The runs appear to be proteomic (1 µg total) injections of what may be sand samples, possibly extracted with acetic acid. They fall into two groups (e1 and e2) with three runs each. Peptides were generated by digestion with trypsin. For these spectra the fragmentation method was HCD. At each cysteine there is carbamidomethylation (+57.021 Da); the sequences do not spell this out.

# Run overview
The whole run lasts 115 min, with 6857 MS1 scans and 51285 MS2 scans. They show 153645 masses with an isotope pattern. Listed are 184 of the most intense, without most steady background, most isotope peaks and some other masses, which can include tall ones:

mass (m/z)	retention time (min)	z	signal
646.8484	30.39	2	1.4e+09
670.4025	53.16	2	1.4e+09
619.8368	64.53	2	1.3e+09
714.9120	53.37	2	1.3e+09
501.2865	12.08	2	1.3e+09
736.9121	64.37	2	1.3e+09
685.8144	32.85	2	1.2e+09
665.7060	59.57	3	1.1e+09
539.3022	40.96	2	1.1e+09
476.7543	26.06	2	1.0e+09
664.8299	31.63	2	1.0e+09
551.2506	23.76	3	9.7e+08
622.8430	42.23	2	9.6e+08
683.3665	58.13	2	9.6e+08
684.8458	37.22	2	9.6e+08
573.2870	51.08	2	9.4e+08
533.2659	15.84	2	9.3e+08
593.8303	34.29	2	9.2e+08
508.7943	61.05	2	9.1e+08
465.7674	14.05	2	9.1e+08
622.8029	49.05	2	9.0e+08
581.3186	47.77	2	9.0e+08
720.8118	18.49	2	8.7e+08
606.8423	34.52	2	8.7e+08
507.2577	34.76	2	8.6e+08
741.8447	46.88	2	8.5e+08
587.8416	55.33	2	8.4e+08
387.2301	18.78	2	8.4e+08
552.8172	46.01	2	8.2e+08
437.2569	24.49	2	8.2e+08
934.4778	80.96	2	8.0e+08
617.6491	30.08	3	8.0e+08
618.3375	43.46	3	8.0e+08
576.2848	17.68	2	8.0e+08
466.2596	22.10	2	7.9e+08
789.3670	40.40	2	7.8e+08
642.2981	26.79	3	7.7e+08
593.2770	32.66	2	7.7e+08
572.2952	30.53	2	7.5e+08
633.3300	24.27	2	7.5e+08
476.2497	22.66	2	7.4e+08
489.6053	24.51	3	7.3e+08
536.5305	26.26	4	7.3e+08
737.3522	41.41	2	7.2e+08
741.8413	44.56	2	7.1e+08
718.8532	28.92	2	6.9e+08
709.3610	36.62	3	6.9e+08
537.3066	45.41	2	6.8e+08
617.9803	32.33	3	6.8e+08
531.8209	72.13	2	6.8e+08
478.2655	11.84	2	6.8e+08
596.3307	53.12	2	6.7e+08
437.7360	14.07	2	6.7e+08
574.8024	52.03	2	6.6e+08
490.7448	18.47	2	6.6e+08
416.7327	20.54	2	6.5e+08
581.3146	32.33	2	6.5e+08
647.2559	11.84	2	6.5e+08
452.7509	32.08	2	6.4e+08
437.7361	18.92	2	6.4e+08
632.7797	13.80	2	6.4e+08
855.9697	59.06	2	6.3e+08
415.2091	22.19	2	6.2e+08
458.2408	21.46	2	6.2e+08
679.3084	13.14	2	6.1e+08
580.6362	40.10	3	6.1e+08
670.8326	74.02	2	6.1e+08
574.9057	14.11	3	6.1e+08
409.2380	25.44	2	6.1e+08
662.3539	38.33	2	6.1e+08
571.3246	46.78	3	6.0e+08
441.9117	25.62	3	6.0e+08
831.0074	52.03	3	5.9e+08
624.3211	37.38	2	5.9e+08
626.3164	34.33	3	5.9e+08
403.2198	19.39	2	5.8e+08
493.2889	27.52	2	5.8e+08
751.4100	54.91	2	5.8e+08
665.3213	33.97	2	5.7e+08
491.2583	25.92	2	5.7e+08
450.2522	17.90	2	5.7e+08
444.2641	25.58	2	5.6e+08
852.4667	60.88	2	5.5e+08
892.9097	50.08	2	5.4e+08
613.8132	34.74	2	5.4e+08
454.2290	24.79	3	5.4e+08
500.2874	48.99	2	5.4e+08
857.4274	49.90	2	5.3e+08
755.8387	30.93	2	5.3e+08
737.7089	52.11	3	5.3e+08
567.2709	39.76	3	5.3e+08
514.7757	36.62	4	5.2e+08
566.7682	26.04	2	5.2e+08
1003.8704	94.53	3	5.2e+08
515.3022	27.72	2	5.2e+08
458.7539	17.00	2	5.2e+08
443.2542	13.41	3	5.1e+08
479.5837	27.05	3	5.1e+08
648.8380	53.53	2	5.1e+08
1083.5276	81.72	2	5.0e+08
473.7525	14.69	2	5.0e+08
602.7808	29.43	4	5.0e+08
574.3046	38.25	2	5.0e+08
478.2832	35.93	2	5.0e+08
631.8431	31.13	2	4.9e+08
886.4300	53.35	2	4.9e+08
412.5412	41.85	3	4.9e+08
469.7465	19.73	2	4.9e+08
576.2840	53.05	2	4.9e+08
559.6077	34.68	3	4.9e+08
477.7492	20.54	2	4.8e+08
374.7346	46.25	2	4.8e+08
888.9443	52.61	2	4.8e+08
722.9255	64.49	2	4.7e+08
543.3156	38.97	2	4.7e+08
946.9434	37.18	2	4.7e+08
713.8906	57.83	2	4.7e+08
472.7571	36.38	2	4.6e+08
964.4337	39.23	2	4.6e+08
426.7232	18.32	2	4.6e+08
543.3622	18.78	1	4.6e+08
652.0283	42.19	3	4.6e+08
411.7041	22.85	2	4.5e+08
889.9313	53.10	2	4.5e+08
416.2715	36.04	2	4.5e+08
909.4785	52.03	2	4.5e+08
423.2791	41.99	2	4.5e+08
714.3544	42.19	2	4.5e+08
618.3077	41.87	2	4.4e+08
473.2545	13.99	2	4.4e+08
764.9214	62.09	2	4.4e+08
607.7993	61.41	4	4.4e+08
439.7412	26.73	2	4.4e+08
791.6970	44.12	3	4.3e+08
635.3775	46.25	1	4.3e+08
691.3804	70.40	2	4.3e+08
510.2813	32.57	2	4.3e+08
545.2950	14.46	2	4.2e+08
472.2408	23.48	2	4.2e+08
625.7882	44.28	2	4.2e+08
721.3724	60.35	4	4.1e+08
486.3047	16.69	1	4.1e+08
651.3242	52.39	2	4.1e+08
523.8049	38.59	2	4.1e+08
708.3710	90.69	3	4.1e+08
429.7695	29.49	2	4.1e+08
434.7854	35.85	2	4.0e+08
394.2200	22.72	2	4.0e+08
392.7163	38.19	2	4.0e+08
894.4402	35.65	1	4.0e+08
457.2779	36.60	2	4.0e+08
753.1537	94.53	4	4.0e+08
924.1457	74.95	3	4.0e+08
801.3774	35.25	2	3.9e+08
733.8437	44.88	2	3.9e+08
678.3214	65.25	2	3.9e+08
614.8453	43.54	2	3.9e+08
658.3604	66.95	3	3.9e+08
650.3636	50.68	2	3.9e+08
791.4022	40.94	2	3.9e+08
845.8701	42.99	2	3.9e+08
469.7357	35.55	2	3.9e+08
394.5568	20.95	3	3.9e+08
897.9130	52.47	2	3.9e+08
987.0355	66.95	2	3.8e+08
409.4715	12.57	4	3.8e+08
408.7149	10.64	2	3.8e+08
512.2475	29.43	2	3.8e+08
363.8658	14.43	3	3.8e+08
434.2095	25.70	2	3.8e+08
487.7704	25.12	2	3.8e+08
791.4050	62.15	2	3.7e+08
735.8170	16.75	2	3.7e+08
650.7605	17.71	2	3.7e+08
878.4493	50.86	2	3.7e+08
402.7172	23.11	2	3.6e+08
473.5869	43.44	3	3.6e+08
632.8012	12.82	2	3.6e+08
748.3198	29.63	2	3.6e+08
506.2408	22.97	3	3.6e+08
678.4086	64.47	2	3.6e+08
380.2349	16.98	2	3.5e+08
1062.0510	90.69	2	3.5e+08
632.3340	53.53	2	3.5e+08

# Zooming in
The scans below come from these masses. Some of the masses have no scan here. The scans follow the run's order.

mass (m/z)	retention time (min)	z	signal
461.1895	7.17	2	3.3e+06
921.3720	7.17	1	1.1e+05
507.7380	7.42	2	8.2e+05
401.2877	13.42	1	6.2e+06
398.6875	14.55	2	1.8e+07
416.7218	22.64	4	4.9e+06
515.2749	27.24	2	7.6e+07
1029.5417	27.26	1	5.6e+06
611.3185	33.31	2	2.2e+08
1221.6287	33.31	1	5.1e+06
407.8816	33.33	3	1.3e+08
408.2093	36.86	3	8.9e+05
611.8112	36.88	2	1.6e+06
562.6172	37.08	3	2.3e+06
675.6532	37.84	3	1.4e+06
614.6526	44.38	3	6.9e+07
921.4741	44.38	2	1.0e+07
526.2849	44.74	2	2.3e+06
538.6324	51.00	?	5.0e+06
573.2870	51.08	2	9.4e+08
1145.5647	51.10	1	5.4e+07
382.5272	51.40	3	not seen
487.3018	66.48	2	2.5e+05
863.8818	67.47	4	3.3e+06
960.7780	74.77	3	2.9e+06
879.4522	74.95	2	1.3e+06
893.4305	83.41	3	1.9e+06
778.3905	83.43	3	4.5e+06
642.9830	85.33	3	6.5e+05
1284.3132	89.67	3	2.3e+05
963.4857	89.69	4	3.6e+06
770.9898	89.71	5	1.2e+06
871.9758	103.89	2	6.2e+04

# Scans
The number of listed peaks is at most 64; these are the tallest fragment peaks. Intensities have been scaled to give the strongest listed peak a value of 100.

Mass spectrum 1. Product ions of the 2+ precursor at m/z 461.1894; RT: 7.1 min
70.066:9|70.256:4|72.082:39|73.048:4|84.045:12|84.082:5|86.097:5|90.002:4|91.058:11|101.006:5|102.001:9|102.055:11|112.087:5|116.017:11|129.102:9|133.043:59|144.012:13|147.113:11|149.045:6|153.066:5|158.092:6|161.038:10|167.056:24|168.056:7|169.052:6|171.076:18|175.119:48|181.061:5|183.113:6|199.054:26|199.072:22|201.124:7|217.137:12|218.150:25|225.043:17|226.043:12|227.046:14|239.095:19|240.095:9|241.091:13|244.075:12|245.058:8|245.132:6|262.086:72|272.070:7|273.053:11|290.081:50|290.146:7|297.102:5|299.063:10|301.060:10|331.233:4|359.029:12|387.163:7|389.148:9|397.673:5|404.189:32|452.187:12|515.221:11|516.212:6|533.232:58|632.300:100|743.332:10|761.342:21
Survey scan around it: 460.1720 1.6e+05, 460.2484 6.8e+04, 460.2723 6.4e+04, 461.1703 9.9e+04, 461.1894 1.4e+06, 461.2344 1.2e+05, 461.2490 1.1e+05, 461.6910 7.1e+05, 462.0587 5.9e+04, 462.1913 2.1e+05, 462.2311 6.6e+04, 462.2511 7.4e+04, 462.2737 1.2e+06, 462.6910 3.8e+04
Peptide candidates:
1. CEVENDR [secure]
Ion assignments: y1 at 175.119 | y2 at 290.146 | y3 at 404.189 | y4 at 533.232 | y5 at 632.300 | y6 at 761.342 | b2 at 290.081 | b3 at 389.148 | y1-NH3 at 158.092 | y3-NH3 at 387.163 | y4-H2O at 515.221 | y6-H2O at 743.332 | b2-H2O at 272.070 | a1 at 133.043 | a2 at 262.086 | p-H2O^2 at 452.187 | immonium V at 72.082 | immonium E-H2O at 84.045 | immonium E at 102.055 | immonium R-NH3 at 112.087

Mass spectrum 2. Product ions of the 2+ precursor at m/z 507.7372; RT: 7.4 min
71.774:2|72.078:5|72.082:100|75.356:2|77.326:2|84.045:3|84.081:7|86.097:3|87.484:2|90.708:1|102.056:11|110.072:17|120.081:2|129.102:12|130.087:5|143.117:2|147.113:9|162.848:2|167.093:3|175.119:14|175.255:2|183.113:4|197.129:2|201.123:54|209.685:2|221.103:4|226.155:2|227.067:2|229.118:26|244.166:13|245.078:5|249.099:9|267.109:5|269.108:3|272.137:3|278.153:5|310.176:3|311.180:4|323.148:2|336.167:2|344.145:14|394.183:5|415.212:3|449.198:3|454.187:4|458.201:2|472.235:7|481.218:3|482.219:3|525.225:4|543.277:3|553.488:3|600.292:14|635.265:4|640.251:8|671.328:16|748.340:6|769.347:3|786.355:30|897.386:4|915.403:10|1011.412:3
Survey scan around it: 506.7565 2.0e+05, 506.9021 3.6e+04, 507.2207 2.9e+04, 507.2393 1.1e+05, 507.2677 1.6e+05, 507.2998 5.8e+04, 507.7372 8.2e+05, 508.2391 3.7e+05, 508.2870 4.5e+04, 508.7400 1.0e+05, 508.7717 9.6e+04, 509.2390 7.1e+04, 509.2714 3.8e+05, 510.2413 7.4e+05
Peptide candidates:
1. VEDAGAGHMK [secure]
Ion assignments: y1 at 147.113 | y2 at 278.153 | y3 at 415.212 | y4 at 472.235 | y5 at 543.277 | y5^2 at 272.137 | y6 at 600.292 | y7 at 671.328 | y7^2 at 336.167 | y8 at 786.355 | y9 at 915.403 | y9^2 at 458.201 | b2 at 229.118 | b3 at 344.145 | y1-H2O at 129.102 | y1-NH3 at 130.087 | y9-H2O at 897.386 | y9-H2O^2 at 449.198 | b6-H2O at 525.225 | a2 at 201.123 | int(ED-H2O) at 227.067 | int(ED) at 245.078 | int(HM) at 269.108 | int(GAGH) at 323.148 | immonium V at 72.082 | immonium E-H2O at 84.045 | immonium K-NH3 at 84.081 | immonium E at 102.056 | immonium H at 110.072

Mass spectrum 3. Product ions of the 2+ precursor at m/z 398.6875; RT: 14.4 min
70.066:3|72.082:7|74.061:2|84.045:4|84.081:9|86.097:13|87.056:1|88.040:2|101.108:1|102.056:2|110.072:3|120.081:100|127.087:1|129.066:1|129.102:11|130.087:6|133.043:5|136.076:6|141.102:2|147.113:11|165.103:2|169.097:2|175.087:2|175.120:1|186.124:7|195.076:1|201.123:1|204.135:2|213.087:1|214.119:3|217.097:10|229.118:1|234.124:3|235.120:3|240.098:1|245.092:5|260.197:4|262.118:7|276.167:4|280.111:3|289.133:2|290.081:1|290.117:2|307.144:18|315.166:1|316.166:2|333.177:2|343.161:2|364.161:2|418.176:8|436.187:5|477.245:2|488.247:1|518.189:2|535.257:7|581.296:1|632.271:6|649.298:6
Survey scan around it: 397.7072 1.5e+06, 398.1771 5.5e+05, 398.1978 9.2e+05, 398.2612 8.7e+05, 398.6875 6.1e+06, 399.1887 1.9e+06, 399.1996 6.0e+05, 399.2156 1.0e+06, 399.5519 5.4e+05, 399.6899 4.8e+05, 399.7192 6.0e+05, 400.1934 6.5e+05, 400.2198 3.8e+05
Peptide candidates: not identified

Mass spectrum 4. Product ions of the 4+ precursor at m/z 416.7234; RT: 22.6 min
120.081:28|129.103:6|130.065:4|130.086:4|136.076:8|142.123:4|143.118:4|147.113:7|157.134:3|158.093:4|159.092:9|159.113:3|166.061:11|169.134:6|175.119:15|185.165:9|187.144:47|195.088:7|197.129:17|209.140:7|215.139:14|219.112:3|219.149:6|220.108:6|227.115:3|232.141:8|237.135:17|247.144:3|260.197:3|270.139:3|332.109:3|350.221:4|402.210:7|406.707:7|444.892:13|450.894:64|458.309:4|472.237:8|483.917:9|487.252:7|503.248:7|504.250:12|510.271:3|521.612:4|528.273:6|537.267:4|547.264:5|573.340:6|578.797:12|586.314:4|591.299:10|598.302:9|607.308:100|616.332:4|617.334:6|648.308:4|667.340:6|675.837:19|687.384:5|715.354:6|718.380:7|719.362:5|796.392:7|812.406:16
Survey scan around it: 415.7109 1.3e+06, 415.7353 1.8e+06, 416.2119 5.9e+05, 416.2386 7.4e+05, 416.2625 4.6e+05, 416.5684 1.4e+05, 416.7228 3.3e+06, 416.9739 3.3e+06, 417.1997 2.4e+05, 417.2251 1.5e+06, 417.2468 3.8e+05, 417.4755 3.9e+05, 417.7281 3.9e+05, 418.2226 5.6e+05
Peptide candidates:
1. TLVHGTSRPPAEWGR [secure]
Ion assignments: y1 at 175.119 | y2 at 232.141 | y4 at 547.264 | y6 at 715.354 | y7 at 812.406 | y7^2 at 406.707 | y9^2 at 528.273 | y10^2 at 578.797 | y11^2 at 607.308 | y12^2 at 675.837 | y12^3 at 450.894 | y13^3 at 483.917 | y14^3 at 521.612 | b2 at 215.139 | y1-NH3 at 158.093 | y11-H2O^2 at 598.302 | b2-H2O at 197.129 | a2 at 187.144 | int(HG) at 195.088 | int(VH-CO) at 209.140 | int(VH) at 237.135 | int(LVH) at 350.221 | int(GTSR) at 402.210 | immonium W at 159.092

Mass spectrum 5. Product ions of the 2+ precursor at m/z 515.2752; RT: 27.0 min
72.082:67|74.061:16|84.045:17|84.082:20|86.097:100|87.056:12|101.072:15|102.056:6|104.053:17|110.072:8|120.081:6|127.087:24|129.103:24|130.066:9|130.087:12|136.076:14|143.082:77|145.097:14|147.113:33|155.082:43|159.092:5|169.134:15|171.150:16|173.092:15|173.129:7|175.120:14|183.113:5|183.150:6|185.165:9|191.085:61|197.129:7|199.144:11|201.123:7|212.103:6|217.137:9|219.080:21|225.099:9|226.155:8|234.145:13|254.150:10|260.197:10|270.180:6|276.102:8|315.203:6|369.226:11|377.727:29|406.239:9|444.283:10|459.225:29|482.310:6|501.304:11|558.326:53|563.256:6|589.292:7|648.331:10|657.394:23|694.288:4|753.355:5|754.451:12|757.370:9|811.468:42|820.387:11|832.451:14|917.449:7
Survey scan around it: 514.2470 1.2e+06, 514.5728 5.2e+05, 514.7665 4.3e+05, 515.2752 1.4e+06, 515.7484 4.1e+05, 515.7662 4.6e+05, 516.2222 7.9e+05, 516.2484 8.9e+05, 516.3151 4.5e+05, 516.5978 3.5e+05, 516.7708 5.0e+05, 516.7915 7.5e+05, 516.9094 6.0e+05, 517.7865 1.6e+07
Peptide candidates:
1. SMGPVGGPLSK [secure]
Ion assignments: y1 at 147.113 | y2 at 234.145 | y4 at 444.283 | y5 at 501.304 | y6 at 558.326 | y7 at 657.394 | y8 at 754.451 | y8^2 at 377.727 | y9 at 811.468 | y9^2 at 406.239 | b2 at 219.080 | b3 at 276.102 | y1-H2O at 129.103 | y1-NH3 at 130.087 | a2 at 191.085 | int(GP-CO) at 127.087 | int(GP) at 155.082 | int(PV-CO) at 169.134 | int(LS-CO) at 173.129 | int(LS-H2O) at 183.113 | int(PV) at 197.129 | int(LS) at 201.123 | int(GGP) at 212.103 | int(GPV) at 254.150 | immonium V at 72.082 | immonium K-NH3 at 84.082 | immonium L/I at 86.097 | immonium M at 104.053

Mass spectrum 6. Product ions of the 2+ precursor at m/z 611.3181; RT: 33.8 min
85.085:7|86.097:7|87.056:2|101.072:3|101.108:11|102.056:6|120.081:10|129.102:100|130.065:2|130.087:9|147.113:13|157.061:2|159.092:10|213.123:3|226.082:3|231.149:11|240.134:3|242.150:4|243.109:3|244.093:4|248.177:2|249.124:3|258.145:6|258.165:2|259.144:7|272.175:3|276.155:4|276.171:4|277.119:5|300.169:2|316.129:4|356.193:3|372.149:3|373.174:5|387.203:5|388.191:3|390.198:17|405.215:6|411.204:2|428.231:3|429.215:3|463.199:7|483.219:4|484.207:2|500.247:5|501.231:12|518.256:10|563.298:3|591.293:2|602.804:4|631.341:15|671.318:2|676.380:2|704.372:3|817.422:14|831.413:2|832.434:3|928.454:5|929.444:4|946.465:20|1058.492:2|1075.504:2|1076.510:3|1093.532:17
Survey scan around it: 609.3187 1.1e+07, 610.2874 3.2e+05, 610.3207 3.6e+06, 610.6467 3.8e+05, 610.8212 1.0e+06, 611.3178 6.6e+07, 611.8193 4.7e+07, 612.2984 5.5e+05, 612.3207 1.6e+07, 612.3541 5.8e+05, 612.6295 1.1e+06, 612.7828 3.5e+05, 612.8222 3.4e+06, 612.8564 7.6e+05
Peptide candidates:
1. KFEWLQNEK [secure]
Ion assignments: y1 at 147.113 | y2 at 276.155 | y3 at 390.198 | y4 at 518.256 | y5 at 631.341 | y6 at 817.422 | y8 at 1093.532 | b2 at 276.171 | b3 at 405.215 | b4 at 591.293 | b5 at 704.372 | b6 at 832.434 | y1-H2O at 129.102 | y1-NH3 at 130.087 | y2-H2O at 258.145 | y3-NH3 at 373.174 | y4-H2O at 500.247 | y4-NH3 at 501.231 | y8-NH3 at 1076.510 | b2-NH3 at 259.144 | b3-H2O at 387.203 | b3-NH3 at 388.191 | b7-NH3 at 929.444 | b8-NH3 at 1058.492 | a1 at 101.108 | a2 at 248.177 | a4 at 563.298 | a5 at 676.380 | p-NH3^2 at 602.804 | int(NE-H2O) at 226.082 | int(LQ) at 242.150 | int(QN) at 243.109 | int(NE) at 244.093 | int(FE-CO) at 249.124 | int(WL-CO) at 272.175 | int(FE) at 277.119 | int(WL) at 300.169 | int(EW) at 316.129 | int(LQN) at 356.193 | int(QNE) at 372.149 | int(EWL-H2O) at 411.204 | int(WLQ) at 428.231 | int(EWL) at 429.215 | int(FEW) at 463.199 | immonium L/I at 86.097 | immonium N at 87.056 | immonium Q at 101.072 | immonium E at 102.056 | immonium F at 120.081 | immonium W at 159.092

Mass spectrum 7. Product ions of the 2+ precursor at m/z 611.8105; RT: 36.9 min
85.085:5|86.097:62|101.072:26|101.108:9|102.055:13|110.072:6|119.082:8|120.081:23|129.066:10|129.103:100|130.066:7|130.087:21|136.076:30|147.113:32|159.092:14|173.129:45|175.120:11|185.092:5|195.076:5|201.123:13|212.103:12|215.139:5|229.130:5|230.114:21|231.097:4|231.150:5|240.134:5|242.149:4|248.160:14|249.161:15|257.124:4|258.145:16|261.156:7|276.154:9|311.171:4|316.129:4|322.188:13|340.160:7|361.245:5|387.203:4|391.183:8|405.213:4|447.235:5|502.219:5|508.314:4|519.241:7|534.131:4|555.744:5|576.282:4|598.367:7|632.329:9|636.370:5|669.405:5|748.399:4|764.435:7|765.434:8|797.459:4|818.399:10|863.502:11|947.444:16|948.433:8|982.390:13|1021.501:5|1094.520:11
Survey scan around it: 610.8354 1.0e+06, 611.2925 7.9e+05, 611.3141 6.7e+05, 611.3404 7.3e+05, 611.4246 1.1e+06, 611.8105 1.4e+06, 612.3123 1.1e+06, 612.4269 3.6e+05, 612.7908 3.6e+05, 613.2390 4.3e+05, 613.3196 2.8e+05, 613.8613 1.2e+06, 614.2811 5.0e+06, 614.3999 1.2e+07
Compared with scan 6, this peptide measures about 0.98 Da heavier. Shared peaks include that scan's b3, y1 and y2. Moved by the same mass: scan 6's y3 to 391.183, y4 to 519.241, y5 to 632.329, y6 to 818.399, y8 to 1094.520.
Peptide candidates:
1. KFEWLQN[Deamidated]EK [probable]
Ion assignments: y1 at 147.113 | y2 at 276.154 | y3 at 391.183 | y4 at 519.241 | y5 at 632.329 | y6 at 818.399 | y8 at 1094.520 | b3 at 405.213 | b7 at 947.444 | y1-H2O at 129.103 | y1-NH3 at 130.087 | y2-H2O at 258.145 | y4-NH3 at 502.219 | b3-H2O at 387.203 | a1 at 101.108 | int(FEWL) at 576.282 | immonium L/I at 86.097 | immonium Q at 101.072 | immonium E at 102.055 | immonium F at 120.081 | immonium W at 159.092

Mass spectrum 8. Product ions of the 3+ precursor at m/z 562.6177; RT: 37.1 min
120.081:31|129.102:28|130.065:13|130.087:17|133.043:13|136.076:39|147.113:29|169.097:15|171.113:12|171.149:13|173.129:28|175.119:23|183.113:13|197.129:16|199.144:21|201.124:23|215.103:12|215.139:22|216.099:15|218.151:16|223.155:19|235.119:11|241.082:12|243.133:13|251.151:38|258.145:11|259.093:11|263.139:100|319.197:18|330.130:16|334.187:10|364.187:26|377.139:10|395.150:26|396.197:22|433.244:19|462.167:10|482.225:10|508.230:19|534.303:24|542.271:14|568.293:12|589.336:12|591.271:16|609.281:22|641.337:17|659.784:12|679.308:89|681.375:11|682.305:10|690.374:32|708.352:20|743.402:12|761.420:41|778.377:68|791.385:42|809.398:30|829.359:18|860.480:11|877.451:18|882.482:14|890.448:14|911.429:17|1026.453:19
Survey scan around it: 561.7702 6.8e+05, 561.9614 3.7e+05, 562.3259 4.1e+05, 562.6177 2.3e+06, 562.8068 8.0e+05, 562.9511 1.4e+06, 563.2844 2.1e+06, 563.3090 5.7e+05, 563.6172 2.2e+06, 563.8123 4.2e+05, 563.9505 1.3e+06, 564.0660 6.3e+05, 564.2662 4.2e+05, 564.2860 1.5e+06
Peptide candidates:
1. CPHITVTVVDMNTAK [secure]
Ion assignments: y1 at 147.113 | y2 at 218.151 | y3 at 319.197 | y4 at 433.244 | y6 at 679.308 | y7 at 778.377 | y8 at 877.451 | b3 at 395.150 | b4 at 508.230 | b5 at 609.281 | b6 at 708.352 | b7 at 809.398 | y1-H2O at 129.102 | y1-NH3 at 130.087 | y2-NH3 at 201.124 | b3-H2O at 377.139 | b5-H2O at 591.271 | b7-H2O at 791.385 | b7-H2O^2 at 396.197 | b8-H2O at 890.448 | a1 at 133.043 | int(DMNT) at 462.167

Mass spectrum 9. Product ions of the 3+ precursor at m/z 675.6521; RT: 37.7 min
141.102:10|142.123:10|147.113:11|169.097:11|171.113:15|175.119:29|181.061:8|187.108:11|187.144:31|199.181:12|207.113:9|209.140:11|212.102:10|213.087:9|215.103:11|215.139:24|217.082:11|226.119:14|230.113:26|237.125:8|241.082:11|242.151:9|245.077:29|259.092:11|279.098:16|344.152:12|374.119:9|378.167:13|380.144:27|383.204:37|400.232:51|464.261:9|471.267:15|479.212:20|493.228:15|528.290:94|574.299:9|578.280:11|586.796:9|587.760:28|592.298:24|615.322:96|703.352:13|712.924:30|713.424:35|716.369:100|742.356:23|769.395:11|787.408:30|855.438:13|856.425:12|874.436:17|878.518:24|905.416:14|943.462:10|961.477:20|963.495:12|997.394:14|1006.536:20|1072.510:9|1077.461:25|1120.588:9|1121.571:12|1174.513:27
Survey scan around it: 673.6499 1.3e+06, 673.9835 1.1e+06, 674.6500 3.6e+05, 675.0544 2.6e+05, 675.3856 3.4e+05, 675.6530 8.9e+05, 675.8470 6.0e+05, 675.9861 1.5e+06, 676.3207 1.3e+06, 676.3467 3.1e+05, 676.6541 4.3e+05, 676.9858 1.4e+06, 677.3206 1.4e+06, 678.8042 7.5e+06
Peptide candidates:
1. ITYDVVDEESSATSGAPQR [secure]
Ion assignments: y1 at 175.119 | y3 at 400.232 | y4 at 471.267 | y5 at 528.290 | y6 at 615.322 | y7 at 716.369 | y8 at 787.408 | y9 at 874.436 | y10 at 961.477 | b2 at 215.139 | b4 at 493.228 | b5 at 592.298 | y3-NH3 at 383.204 | y8-H2O at 769.395 | y9-H2O at 856.425 | y10-H2O at 943.462 | y11-H2O at 1072.510 | a2 at 187.144 | int(AP-CO) at 141.102 | int(AP) at 169.097 | int(DV-CO) at 187.108 | int(DV) at 215.103 | int(ES) at 217.082 | int(PQ) at 226.119 | int(EE-H2O) at 241.082 | int(DE) at 245.077 | int(EE) at 259.092 | int(YD) at 279.098 | int(DEE) at 374.119 | int(YDV) at 378.167 | int(TYD) at 380.144 | int(TYDV) at 479.212

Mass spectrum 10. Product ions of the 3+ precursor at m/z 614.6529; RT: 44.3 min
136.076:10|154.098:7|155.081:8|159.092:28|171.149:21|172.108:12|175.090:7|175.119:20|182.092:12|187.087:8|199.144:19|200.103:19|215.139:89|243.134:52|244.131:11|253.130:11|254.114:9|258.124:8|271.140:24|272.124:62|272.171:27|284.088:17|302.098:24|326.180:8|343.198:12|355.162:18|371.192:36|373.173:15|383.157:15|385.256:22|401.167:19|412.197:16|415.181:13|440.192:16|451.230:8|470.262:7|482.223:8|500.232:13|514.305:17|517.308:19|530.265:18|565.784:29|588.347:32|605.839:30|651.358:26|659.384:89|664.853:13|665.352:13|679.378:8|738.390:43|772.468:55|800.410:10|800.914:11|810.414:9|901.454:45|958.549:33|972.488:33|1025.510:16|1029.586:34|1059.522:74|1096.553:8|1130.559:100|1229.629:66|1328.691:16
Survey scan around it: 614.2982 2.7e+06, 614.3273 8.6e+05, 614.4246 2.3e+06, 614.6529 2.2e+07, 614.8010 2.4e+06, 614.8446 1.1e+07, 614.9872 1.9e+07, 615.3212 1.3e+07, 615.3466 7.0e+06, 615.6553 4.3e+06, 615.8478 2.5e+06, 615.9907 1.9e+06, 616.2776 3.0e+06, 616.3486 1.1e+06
Peptide candidates:
1. IEGDVVVASAYSHELPR [secure]
Ion assignments: y1 at 175.119 | y2 at 272.171 | y3 at 385.256 | y5 at 651.358 | y5^2 at 326.180 | y6 at 738.390 | y7 at 901.454 | y7^2 at 451.230 | y8 at 972.488 | y9 at 1059.522 | y9^2 at 530.265 | y10 at 1130.559 | y10^2 at 565.784 | y11 at 1229.629 | y12 at 1328.691 | y12^2 at 664.853 | y15^2 at 800.410 | b2 at 243.134 | b4 at 415.181 | a2 at 215.139 | int(VV-CO) at 171.149 | int(VV) at 199.144 | int(GDV) at 272.124 | int(EGD-H2O) at 284.088 | int(EGD) at 302.098 | int(GDVV) at 371.192 | int(EGDV) at 401.167 | immonium Y at 136.076 | y12^2 M+1 at 665.352 | y15^2 M+1 at 800.914
Another precursor seems to contribute: QAAWLAAGSVVR/2 at m/z 614.84, with b2 at 200.103 | b3 at 271.140 | y5 at 517.308 | y6 at 588.347 | y7 at 659.384 | y8 at 772.468 | y9 at 958.549 | y10 at 1029.586

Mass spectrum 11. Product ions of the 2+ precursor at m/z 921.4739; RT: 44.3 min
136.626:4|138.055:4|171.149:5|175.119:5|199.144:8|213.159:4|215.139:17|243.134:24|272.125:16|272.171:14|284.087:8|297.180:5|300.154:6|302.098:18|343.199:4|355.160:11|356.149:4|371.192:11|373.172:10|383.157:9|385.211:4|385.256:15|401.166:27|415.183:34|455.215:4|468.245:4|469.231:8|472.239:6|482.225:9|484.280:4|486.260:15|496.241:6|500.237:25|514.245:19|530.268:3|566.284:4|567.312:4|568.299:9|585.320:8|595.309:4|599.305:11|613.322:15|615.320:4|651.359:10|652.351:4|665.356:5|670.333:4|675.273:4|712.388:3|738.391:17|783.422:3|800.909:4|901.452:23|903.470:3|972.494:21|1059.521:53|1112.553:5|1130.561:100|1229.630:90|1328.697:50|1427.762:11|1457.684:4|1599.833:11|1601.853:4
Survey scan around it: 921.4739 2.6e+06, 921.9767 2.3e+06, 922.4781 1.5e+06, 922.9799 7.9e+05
The same neutral mass as scan 10, in a different charge state and at about the same time. The peaks in common include scan 10's y6, y7, y8, y9, y9^2, y10, y11 and y12.
Peptide candidates:
1. IEGDVVVASAYSHELPR [secure]
Ion assignments: y1 at 175.119 | y2 at 272.171 | y3 at 385.256 | y5 at 651.359 | y6 at 738.391 | y7 at 901.452 | y8 at 972.494 | y9 at 1059.521 | y9^2 at 530.268 | y10 at 1130.561 | y11 at 1229.630 | y11^2 at 615.320 | y12 at 1328.697 | y13 at 1427.762 | y15 at 1599.833 | b2 at 243.134 | b3 at 300.154 | b4 at 415.183 | b5 at 514.245 | b6 at 613.322 | b7 at 712.388 | b8 at 783.422 | b14 at 1457.684 | y10-H2O at 1112.553 | b5-H2O at 496.241 | b6-H2O at 595.309 | a2 at 215.139 | a5 at 486.260 | int(VV-CO) at 171.149 | int(VV) at 199.144 | int(GDV) at 272.125 | int(EGD-H2O) at 284.087 | int(EGD) at 302.098 | int(GDVV) at 371.192 | int(EGDV) at 401.166

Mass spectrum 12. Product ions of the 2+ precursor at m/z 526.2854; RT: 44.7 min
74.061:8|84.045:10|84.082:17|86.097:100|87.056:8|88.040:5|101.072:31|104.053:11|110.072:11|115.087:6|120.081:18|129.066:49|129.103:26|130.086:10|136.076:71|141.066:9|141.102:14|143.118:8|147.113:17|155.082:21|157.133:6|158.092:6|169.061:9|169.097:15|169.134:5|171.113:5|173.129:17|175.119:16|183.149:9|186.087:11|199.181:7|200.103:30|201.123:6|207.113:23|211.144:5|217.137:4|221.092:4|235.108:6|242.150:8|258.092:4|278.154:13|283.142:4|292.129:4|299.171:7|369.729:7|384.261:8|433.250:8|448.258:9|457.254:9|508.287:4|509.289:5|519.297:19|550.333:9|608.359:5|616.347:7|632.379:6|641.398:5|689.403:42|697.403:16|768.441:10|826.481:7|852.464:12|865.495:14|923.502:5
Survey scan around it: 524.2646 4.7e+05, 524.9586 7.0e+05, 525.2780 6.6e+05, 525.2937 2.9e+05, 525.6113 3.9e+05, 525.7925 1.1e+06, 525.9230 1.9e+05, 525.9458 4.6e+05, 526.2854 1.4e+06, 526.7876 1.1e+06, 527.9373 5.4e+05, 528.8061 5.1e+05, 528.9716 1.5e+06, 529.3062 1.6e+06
Peptide candidates:
1. GAAYGIAGLMK [secure]
Ion assignments: y1 at 147.113 | y2 at 278.154 | y4 at 448.258 | y5 at 519.297 | y6 at 632.379 | y7 at 689.403 | y8 at 852.464 | y9 at 923.502 | b2 at 129.066 | b3 at 200.103 | y1-H2O at 129.103 | y1-NH3 at 130.086 | a2 at 101.072 | int(GI-CO) at 143.118 | int(GI) at 171.113 | int(AY-CO) at 207.113 | int(YG) at 221.092 | int(AY) at 235.108 | int(GIA) at 242.150 | int(AYG) at 292.129 | int(GIAG) at 299.171 | immonium K-NH3 at 84.082 | immonium L/I at 86.097 | immonium M at 104.053 | immonium Y at 136.076

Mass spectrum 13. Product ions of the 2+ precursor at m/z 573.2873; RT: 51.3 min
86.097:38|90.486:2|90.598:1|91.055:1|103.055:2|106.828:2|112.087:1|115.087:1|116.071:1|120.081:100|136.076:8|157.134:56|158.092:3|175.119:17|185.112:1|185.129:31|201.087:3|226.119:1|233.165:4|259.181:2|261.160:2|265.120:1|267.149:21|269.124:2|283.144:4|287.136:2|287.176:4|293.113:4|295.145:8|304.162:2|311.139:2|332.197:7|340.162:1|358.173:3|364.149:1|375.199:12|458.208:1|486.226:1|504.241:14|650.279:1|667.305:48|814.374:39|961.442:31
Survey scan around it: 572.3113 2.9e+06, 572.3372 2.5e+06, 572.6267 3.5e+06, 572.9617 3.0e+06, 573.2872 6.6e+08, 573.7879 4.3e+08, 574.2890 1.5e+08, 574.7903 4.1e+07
Peptide candidates:
1. ALFFYEAER [secure]
Ion assignments: y1 at 175.119 | y2 at 304.162 | y3 at 375.199 | y4 at 504.241 | y5 at 667.305 | y6 at 814.374 | y7 at 961.442 | b2 at 185.129 | b3 at 332.197 | y1-NH3 at 158.092 | y2-NH3 at 287.136 | y3-NH3 at 358.173 | y5-NH3 at 650.279 | a2 at 157.134 | int(EA) at 201.087 | int(LF-CO) at 233.165 | int(LF) at 261.160 | int(YE-CO) at 265.120 | int(FF-CO) at 267.149 | int(FY-CO) at 283.144 | int(YE) at 293.113 | int(FF) at 295.145 | int(FY) at 311.139 | int(YEA) at 364.149 | int(FFY) at 458.208 | immonium L/I at 86.097 | immonium R-NH3 at 112.087 | immonium F at 120.081 | immonium Y at 136.076

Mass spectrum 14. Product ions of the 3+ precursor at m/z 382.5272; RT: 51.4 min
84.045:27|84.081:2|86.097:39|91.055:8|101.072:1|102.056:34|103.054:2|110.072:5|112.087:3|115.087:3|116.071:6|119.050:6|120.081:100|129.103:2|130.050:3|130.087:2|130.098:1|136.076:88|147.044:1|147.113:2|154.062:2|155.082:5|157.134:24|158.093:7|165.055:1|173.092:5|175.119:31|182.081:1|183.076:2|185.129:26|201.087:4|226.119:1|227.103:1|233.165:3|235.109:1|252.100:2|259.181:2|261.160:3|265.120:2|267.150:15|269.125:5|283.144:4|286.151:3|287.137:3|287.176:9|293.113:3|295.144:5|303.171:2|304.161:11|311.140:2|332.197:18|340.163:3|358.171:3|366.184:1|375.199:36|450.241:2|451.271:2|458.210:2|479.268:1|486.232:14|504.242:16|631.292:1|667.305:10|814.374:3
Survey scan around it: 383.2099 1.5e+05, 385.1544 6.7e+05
The same neutral mass as scan 13, at another charge and at about the same time. Shared peaks include scan 13's b2, b3, y1, y2, y3, y4, y5 and y6.
Peptide candidates:
1. ALFFYEAER [secure]
Ion assignments: y1 at 175.119 | y2 at 304.161 | y3 at 375.199 | y4 at 504.242 | y5 at 667.305 | y6 at 814.374 | b2 at 185.129 | b3 at 332.197 | b4 at 479.268 | y1-NH3 at 158.093 | y2-H2O at 286.151 | y2-NH3 at 287.137 | y3-NH3 at 358.171 | y4-H2O at 486.232 | a2 at 157.134 | a4 at 451.271 | int(EA-CO) at 173.092 | int(EA-H2O) at 183.076 | int(EA) at 201.087 | int(LF-CO) at 233.165 | int(LF) at 261.160 | int(YE-CO) at 265.120 | int(FF-CO) at 267.150 | int(FY-CO) at 283.144 | int(YE) at 293.113 | int(FF) at 295.144 | int(FY) at 311.140 | int(FFY) at 458.210 | immonium E-H2O at 84.045 | immonium L/I at 86.097 | immonium E at 102.056 | immonium R-NH3 at 112.087 | immonium F at 120.081 | immonium Y at 136.076

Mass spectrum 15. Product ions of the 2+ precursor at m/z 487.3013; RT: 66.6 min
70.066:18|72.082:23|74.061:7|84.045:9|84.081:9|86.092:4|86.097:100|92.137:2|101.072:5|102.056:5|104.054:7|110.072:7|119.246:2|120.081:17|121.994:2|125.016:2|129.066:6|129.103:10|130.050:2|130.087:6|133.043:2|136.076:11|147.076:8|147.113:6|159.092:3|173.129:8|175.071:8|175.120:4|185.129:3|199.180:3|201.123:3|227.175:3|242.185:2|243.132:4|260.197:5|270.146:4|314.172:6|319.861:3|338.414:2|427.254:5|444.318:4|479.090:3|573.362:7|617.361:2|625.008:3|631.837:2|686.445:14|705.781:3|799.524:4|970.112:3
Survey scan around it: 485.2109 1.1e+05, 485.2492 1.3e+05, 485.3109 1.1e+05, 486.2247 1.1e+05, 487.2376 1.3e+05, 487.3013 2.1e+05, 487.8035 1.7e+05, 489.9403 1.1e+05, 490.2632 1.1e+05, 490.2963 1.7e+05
Peptide candidates:
1. SSILEALLK [secure]
Ion assignments: y1 at 147.113 | y2 at 260.197 | y4 at 444.318 | y5 at 573.362 | y6 at 686.445 | y7 at 799.524 | b2 at 175.071 | y1-H2O at 129.103 | y1-NH3 at 130.087 | y2-H2O at 242.185 | b3-H2O at 270.146 | a2 at 147.076 | int(SI-CO) at 173.129 | int(AL) at 185.129 | int(IL-CO) at 199.180 | int(SI) at 201.123 | int(IL) at 227.175 | int(LE) at 243.132 | int(LEA) at 314.172 | int(ILEA) at 427.254 | immonium E-H2O at 84.045 | immonium K-NH3 at 84.081 | immonium L/I at 86.097 | immonium E at 102.056

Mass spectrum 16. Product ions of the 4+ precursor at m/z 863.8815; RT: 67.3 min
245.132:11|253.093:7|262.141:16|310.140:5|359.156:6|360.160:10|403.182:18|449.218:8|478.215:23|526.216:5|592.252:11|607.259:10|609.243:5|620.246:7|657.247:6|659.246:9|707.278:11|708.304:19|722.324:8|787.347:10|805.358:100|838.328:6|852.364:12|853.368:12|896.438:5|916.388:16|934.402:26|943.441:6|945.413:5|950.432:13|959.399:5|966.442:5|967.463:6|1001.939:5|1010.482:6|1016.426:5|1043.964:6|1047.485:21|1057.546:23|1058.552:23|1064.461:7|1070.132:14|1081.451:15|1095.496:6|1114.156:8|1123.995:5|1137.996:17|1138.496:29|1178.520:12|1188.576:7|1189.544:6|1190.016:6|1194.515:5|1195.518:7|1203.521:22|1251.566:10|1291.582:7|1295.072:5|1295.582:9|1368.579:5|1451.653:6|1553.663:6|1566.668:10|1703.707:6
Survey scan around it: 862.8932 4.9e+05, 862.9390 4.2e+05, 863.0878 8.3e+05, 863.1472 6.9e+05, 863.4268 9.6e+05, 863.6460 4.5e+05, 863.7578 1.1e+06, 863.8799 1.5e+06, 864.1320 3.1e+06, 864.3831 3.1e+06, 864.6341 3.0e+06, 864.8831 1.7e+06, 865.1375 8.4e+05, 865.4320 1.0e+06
Peptide candidates:
1. LMDYGFHSPTMSWPVHDCLMIEPTESEDK [secure]
Ion assignments: y2 at 262.141 | y4 at 478.215 | y5 at 607.259 | y6 at 708.304 | y7 at 805.358 | y7^2 at 403.182 | y8 at 934.402 | y9 at 1047.485 | y10 at 1178.520 | y12 at 1451.653 | y13 at 1566.668 | y14^2 at 852.364 | y16^2 at 950.432 | y21^2 at 1251.566 | y22^2 at 1295.072 | y27^3 at 1070.132 | b2 at 245.132 | b3 at 360.160 | b13 at 1553.663 | b18^2 at 1081.451 | b19^2 at 1137.996 | b20^2 at 1203.521 | b27^3 at 1064.461 | y7-H2O at 787.347 | y8-H2O at 916.388 | b20-H2O^2 at 1194.515 | int(HD) at 253.093 | int(PVHD) at 449.218 | int(PVHDC) at 609.243 | b19^2 M+1 at 1138.496 | y22^2 M+1 at 1295.582

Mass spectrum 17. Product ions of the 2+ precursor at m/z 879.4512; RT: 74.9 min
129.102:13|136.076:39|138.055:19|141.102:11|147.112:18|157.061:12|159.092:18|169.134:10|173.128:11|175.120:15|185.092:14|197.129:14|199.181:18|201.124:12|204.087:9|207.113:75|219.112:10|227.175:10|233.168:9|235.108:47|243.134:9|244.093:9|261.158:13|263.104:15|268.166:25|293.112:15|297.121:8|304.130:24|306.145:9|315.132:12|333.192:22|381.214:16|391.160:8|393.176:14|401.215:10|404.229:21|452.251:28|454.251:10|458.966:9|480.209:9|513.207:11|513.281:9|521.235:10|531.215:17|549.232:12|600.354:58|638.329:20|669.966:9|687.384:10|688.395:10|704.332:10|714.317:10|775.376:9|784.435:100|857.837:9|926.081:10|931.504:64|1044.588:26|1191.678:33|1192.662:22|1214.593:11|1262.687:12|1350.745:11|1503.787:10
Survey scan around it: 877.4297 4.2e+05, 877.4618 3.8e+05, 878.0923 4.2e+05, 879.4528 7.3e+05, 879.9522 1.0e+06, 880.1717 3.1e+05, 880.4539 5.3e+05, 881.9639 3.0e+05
Peptide candidates:
1. SFSSSAFLFPSPVAWK [secure]
Ion assignments: y1 at 147.112 | y2 at 333.192 | y3 at 404.229 | y5 at 600.354 | y6 at 687.384 | y7 at 784.435 | y8 at 931.504 | y9 at 1044.588 | y11 at 1262.687 | b2 at 235.108 | b7 at 714.317 | y1-H2O at 129.102 | b3-H2O at 304.130 | b4-H2O at 391.160 | b6-H2O at 549.232 | a2 at 207.113 | int(PV-CO) at 169.134 | int(PS) at 185.092 | int(PV) at 197.129 | int(AF) at 219.112 | int(FL) at 261.158 | int(PVA) at 268.166 | int(SAF) at 306.145 | int(PSPV) at 381.214 | int(SSAF) at 393.176 | int(PSPVA) at 452.251 | int(PSPVAW) at 638.329 | immonium W at 159.092

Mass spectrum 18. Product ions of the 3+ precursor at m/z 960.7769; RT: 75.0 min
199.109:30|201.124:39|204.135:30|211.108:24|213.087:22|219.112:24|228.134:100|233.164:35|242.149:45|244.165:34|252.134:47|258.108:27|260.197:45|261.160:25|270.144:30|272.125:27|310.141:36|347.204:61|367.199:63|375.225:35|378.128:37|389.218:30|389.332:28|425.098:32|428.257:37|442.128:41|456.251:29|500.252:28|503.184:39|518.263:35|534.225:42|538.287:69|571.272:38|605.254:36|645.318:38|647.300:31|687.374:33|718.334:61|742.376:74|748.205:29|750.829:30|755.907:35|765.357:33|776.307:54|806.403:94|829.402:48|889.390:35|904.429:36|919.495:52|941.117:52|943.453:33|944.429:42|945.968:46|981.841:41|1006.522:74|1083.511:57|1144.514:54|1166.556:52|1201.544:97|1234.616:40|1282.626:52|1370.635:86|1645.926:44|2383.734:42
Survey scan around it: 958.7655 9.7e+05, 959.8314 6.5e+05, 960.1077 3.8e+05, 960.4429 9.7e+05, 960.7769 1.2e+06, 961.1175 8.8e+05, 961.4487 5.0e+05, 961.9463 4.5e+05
Peptide candidates:
1. IFDDGVALPTAFEDDAGSNNSGFYDLK via the M+2 peak [probable]
Ion assignments: y2 at 260.197 | y3 at 375.225 | y4 at 538.287 | y6 at 742.376 | y7 at 829.402 | y8 at 943.453 | y10 at 1144.514 | y11 at 1201.544 | b2 at 261.160 | b6 at 647.300 | b7 at 718.334 | a2 at 233.164 | int(GVA) at 228.134 | int(PTA-H2O) at 252.134 | int(PTA) at 270.144 | int(DGV) at 272.125 | int(FDD) at 378.128

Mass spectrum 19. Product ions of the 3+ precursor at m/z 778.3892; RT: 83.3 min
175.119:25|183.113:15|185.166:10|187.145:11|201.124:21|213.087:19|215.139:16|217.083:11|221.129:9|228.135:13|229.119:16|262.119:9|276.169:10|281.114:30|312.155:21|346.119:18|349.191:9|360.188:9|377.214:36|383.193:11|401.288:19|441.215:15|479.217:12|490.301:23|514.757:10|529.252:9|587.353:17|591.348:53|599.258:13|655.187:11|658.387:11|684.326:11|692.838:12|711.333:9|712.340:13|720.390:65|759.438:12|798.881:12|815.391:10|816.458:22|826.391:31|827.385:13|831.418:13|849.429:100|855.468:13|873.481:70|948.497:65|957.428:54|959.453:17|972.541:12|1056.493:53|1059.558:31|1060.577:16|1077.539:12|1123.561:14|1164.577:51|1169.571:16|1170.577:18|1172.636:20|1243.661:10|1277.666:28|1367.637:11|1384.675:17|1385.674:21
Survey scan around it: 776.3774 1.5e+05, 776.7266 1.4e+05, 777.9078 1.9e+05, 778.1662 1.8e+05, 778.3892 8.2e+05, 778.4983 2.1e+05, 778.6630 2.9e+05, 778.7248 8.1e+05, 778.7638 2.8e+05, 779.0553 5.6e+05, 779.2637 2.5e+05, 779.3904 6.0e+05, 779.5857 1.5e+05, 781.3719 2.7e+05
Peptide candidates:
1. AFDQHLNMVLSEVEETITTR [secure]
Ion assignments: y1 at 175.119 | y2 at 276.169 | y3 at 377.214 | y4 at 490.301 | y5 at 591.348 | y6 at 720.390 | y7 at 849.429 | y8 at 948.497 | y9 at 1077.539 | y10 at 1164.577 | y11 at 1277.666 | b5 at 599.258 | b6 at 712.340 | b7 at 826.391 | b8 at 957.428 | b8^2 at 479.217 | b9 at 1056.493 | b10 at 1169.571 | b12 at 1385.674 | y3-NH3 at 360.188 | y7-H2O at 831.418 | b12-H2O at 1367.637 | b12-H2O^2 at 684.326 | b14-NH3^2 at 798.881 | int(LS-H2O) at 183.113 | int(TI-CO) at 187.145 | int(LS) at 201.124 | int(TI) at 215.139 | int(SE) at 217.083 | int(LN) at 228.135 | int(EV) at 229.119 | b10 M+1 at 1170.577

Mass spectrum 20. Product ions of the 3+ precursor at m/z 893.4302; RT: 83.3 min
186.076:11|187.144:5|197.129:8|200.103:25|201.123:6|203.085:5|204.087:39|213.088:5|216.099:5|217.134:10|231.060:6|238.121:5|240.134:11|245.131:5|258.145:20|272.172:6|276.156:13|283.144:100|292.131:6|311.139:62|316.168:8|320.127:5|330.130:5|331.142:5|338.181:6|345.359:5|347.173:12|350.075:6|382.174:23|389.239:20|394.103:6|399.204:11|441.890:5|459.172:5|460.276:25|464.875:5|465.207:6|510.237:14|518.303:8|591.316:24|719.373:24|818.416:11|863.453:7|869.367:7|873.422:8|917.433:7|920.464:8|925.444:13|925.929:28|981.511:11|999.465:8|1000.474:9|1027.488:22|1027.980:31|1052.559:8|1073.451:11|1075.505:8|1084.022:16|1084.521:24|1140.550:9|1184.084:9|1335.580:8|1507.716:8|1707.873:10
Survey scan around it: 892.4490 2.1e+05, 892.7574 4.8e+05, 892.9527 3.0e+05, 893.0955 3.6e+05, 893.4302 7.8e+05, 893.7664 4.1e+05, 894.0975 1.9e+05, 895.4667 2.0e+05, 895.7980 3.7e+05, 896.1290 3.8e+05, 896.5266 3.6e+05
Peptide candidates:
1. YFAQIGFSQQHM[Oxidation]DKYVQMALEK [probable]
Ion assignments: y2 at 276.156 | y3 at 389.239 | y4 at 460.276 | y5 at 591.316 | y6 at 719.373 | y8 at 981.511 | b2 at 311.139 | b3 at 382.174 | b4 at 510.237 | y2-H2O at 258.145 | y15-H2O^2 at 917.433 | y19-NH3^2 at 1140.550 | a2 at 283.144 | int(AQ) at 200.103 | int(MA) at 203.085 | int(SQ) at 216.099 | int(GFS) at 292.131 | int(MAL) at 316.168 | int(QMA) at 331.142 | int(FAQ) at 347.173

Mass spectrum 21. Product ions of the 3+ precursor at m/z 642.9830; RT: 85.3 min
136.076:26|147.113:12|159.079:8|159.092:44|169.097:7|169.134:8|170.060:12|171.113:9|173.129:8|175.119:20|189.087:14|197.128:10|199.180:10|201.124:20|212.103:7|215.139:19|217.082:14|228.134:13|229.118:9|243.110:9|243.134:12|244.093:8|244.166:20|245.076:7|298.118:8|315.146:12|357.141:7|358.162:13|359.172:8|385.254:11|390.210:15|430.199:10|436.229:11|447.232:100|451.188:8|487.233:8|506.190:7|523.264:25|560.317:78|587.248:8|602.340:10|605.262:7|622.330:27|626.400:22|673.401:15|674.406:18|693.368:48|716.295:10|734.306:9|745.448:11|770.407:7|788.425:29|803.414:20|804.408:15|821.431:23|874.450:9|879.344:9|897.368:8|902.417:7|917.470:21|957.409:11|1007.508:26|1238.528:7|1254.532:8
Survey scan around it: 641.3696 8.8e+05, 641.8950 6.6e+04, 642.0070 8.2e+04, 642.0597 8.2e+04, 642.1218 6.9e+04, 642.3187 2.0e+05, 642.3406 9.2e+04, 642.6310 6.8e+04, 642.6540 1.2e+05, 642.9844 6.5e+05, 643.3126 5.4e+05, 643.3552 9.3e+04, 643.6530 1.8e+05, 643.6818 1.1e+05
Peptide candidates:
1. SETGMVEYLEDIIGTNR [probable]
Ion assignments: y1 at 175.119 | y3 at 390.210 | y4 at 447.232 | y5 at 560.317 | y6 at 673.401 | y7 at 788.425 | y8 at 917.470 | b2 at 217.082 | b5 at 506.190 | b6 at 605.262 | b7 at 734.306 | b8 at 897.368 | b11 at 1254.532 | b4-H2O at 357.141 | b6-H2O at 587.248 | b7-H2O at 716.295 | a2 at 189.087 | int(IG) at 171.113 | int(VE-CO) at 201.124 | int(LE-CO) at 215.139 | int(VE) at 229.118 | int(LE) at 243.134 | int(ED) at 245.076 | int(LED) at 358.162 | immonium Y at 136.076

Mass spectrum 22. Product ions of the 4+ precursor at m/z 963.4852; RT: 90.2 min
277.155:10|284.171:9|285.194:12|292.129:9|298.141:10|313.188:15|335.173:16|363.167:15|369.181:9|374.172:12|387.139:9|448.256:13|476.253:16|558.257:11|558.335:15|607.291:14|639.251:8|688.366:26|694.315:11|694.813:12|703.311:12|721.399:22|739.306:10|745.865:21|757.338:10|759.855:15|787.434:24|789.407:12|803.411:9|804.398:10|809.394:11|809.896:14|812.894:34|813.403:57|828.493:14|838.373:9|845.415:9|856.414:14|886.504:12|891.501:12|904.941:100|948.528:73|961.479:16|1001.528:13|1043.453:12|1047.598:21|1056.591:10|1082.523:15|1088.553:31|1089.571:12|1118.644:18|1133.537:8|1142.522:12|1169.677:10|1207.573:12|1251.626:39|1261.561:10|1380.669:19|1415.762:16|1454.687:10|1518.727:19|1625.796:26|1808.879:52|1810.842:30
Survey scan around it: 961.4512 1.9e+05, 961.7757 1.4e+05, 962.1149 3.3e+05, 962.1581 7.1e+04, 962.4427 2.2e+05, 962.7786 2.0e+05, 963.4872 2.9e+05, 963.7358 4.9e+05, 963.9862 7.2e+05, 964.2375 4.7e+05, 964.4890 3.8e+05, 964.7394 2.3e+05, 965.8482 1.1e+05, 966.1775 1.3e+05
Peptide candidates:
1. AGAYLMSDMAHISGLVAAGLIPSPFEYSDVVTTTTHK [secure]
Ion assignments: y2 at 284.171 | y6 at 688.366 | y7 at 787.434 | y8 at 886.504 | y9 at 1001.528 | y10 at 1088.553 | y11 at 1251.626 | y12 at 1380.669 | y14^2 at 812.894 | y15^2 at 856.414 | y16 at 1808.879 | y16^2 at 904.941 | y17^2 at 961.479 | b4 at 363.167 | b5 at 476.253 | b6 at 607.291 | b7 at 694.315 | b12 at 1261.561 | b14^2 at 703.311 | b15 at 1518.727 | b15^2 at 759.855 | b16^2 at 809.394 | y14-NH3^2 at 804.398 | a4 at 335.173 | a5 at 448.256 | int(YL) at 277.155 | int(GAY) at 292.129 | int(AAGL) at 313.188 | int(PFE) at 374.172 | int(PSPFE) at 558.257 | b16^2 M+1 at 809.896

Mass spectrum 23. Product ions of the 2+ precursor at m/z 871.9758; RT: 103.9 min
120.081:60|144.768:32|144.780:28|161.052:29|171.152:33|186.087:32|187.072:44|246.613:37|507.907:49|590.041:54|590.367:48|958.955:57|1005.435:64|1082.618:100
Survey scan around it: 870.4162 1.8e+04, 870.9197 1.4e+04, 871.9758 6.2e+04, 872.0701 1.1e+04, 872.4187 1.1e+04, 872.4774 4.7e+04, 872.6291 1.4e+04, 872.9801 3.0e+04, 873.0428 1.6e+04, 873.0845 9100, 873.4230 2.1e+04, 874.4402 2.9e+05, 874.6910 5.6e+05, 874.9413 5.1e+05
Peptide candidates:
1. GEFDLVDTVLHTLGVK [uncertain]
Ion assignments: y10 at 1082.618 | b2 at 187.072 | immonium F at 120.081

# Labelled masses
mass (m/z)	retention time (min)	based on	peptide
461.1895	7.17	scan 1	CEVENDR
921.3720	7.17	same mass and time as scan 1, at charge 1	CEVENDR
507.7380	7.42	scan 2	VEDAGAGHMK
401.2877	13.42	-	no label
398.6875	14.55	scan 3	no label
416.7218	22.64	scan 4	TLVHGTSRPPAEWGR
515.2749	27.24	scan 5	SMGPVGGPLSK
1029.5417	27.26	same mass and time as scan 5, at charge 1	SMGPVGGPLSK
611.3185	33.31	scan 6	KFEWLQNEK
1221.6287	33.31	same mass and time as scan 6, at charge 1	KFEWLQNEK
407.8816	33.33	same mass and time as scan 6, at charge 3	KFEWLQNEK
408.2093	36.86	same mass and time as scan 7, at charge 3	KFEWLQN[Deamidated]EK
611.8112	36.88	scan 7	KFEWLQN[Deamidated]EK
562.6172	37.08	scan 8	CPHITVTVVDMNTAK
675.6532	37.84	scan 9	ITYDVVDEESSATSGAPQR
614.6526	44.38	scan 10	IEGDVVVASAYSHELPR
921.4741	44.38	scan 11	IEGDVVVASAYSHELPR
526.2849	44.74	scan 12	GAAYGIAGLMK
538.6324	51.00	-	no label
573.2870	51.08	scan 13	ALFFYEAER
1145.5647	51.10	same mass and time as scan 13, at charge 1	ALFFYEAER
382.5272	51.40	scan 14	ALFFYEAER
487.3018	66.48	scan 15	SSILEALLK
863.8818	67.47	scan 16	LMDYGFHSPTMSWPVHDCLMIEPTESEDK
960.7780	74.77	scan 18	IFDDGVALPTAFEDDAGSNNSGFYDLK via the M+2 peak
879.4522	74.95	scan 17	SFSSSAFLFPSPVAWK
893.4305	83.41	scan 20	YFAQIGFSQQHM[Oxidation]DKYVQMALEK
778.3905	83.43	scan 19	AFDQHLNMVLSEVEETITTR
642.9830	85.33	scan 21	SETGMVEYLEDIIGTNR
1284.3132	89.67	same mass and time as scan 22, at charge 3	AGAYLMSDMAHISGLVAAGLIPSPFEYSDVVTTTTHK
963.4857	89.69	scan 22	AGAYLMSDMAHISGLVAAGLIPSPFEYSDVVTTTTHK
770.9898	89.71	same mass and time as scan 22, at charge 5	AGAYLMSDMAHISGLVAAGLIPSPFEYSDVVTTTTHK
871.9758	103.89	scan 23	GEFDLVDTVLHTLGVK (uncertain)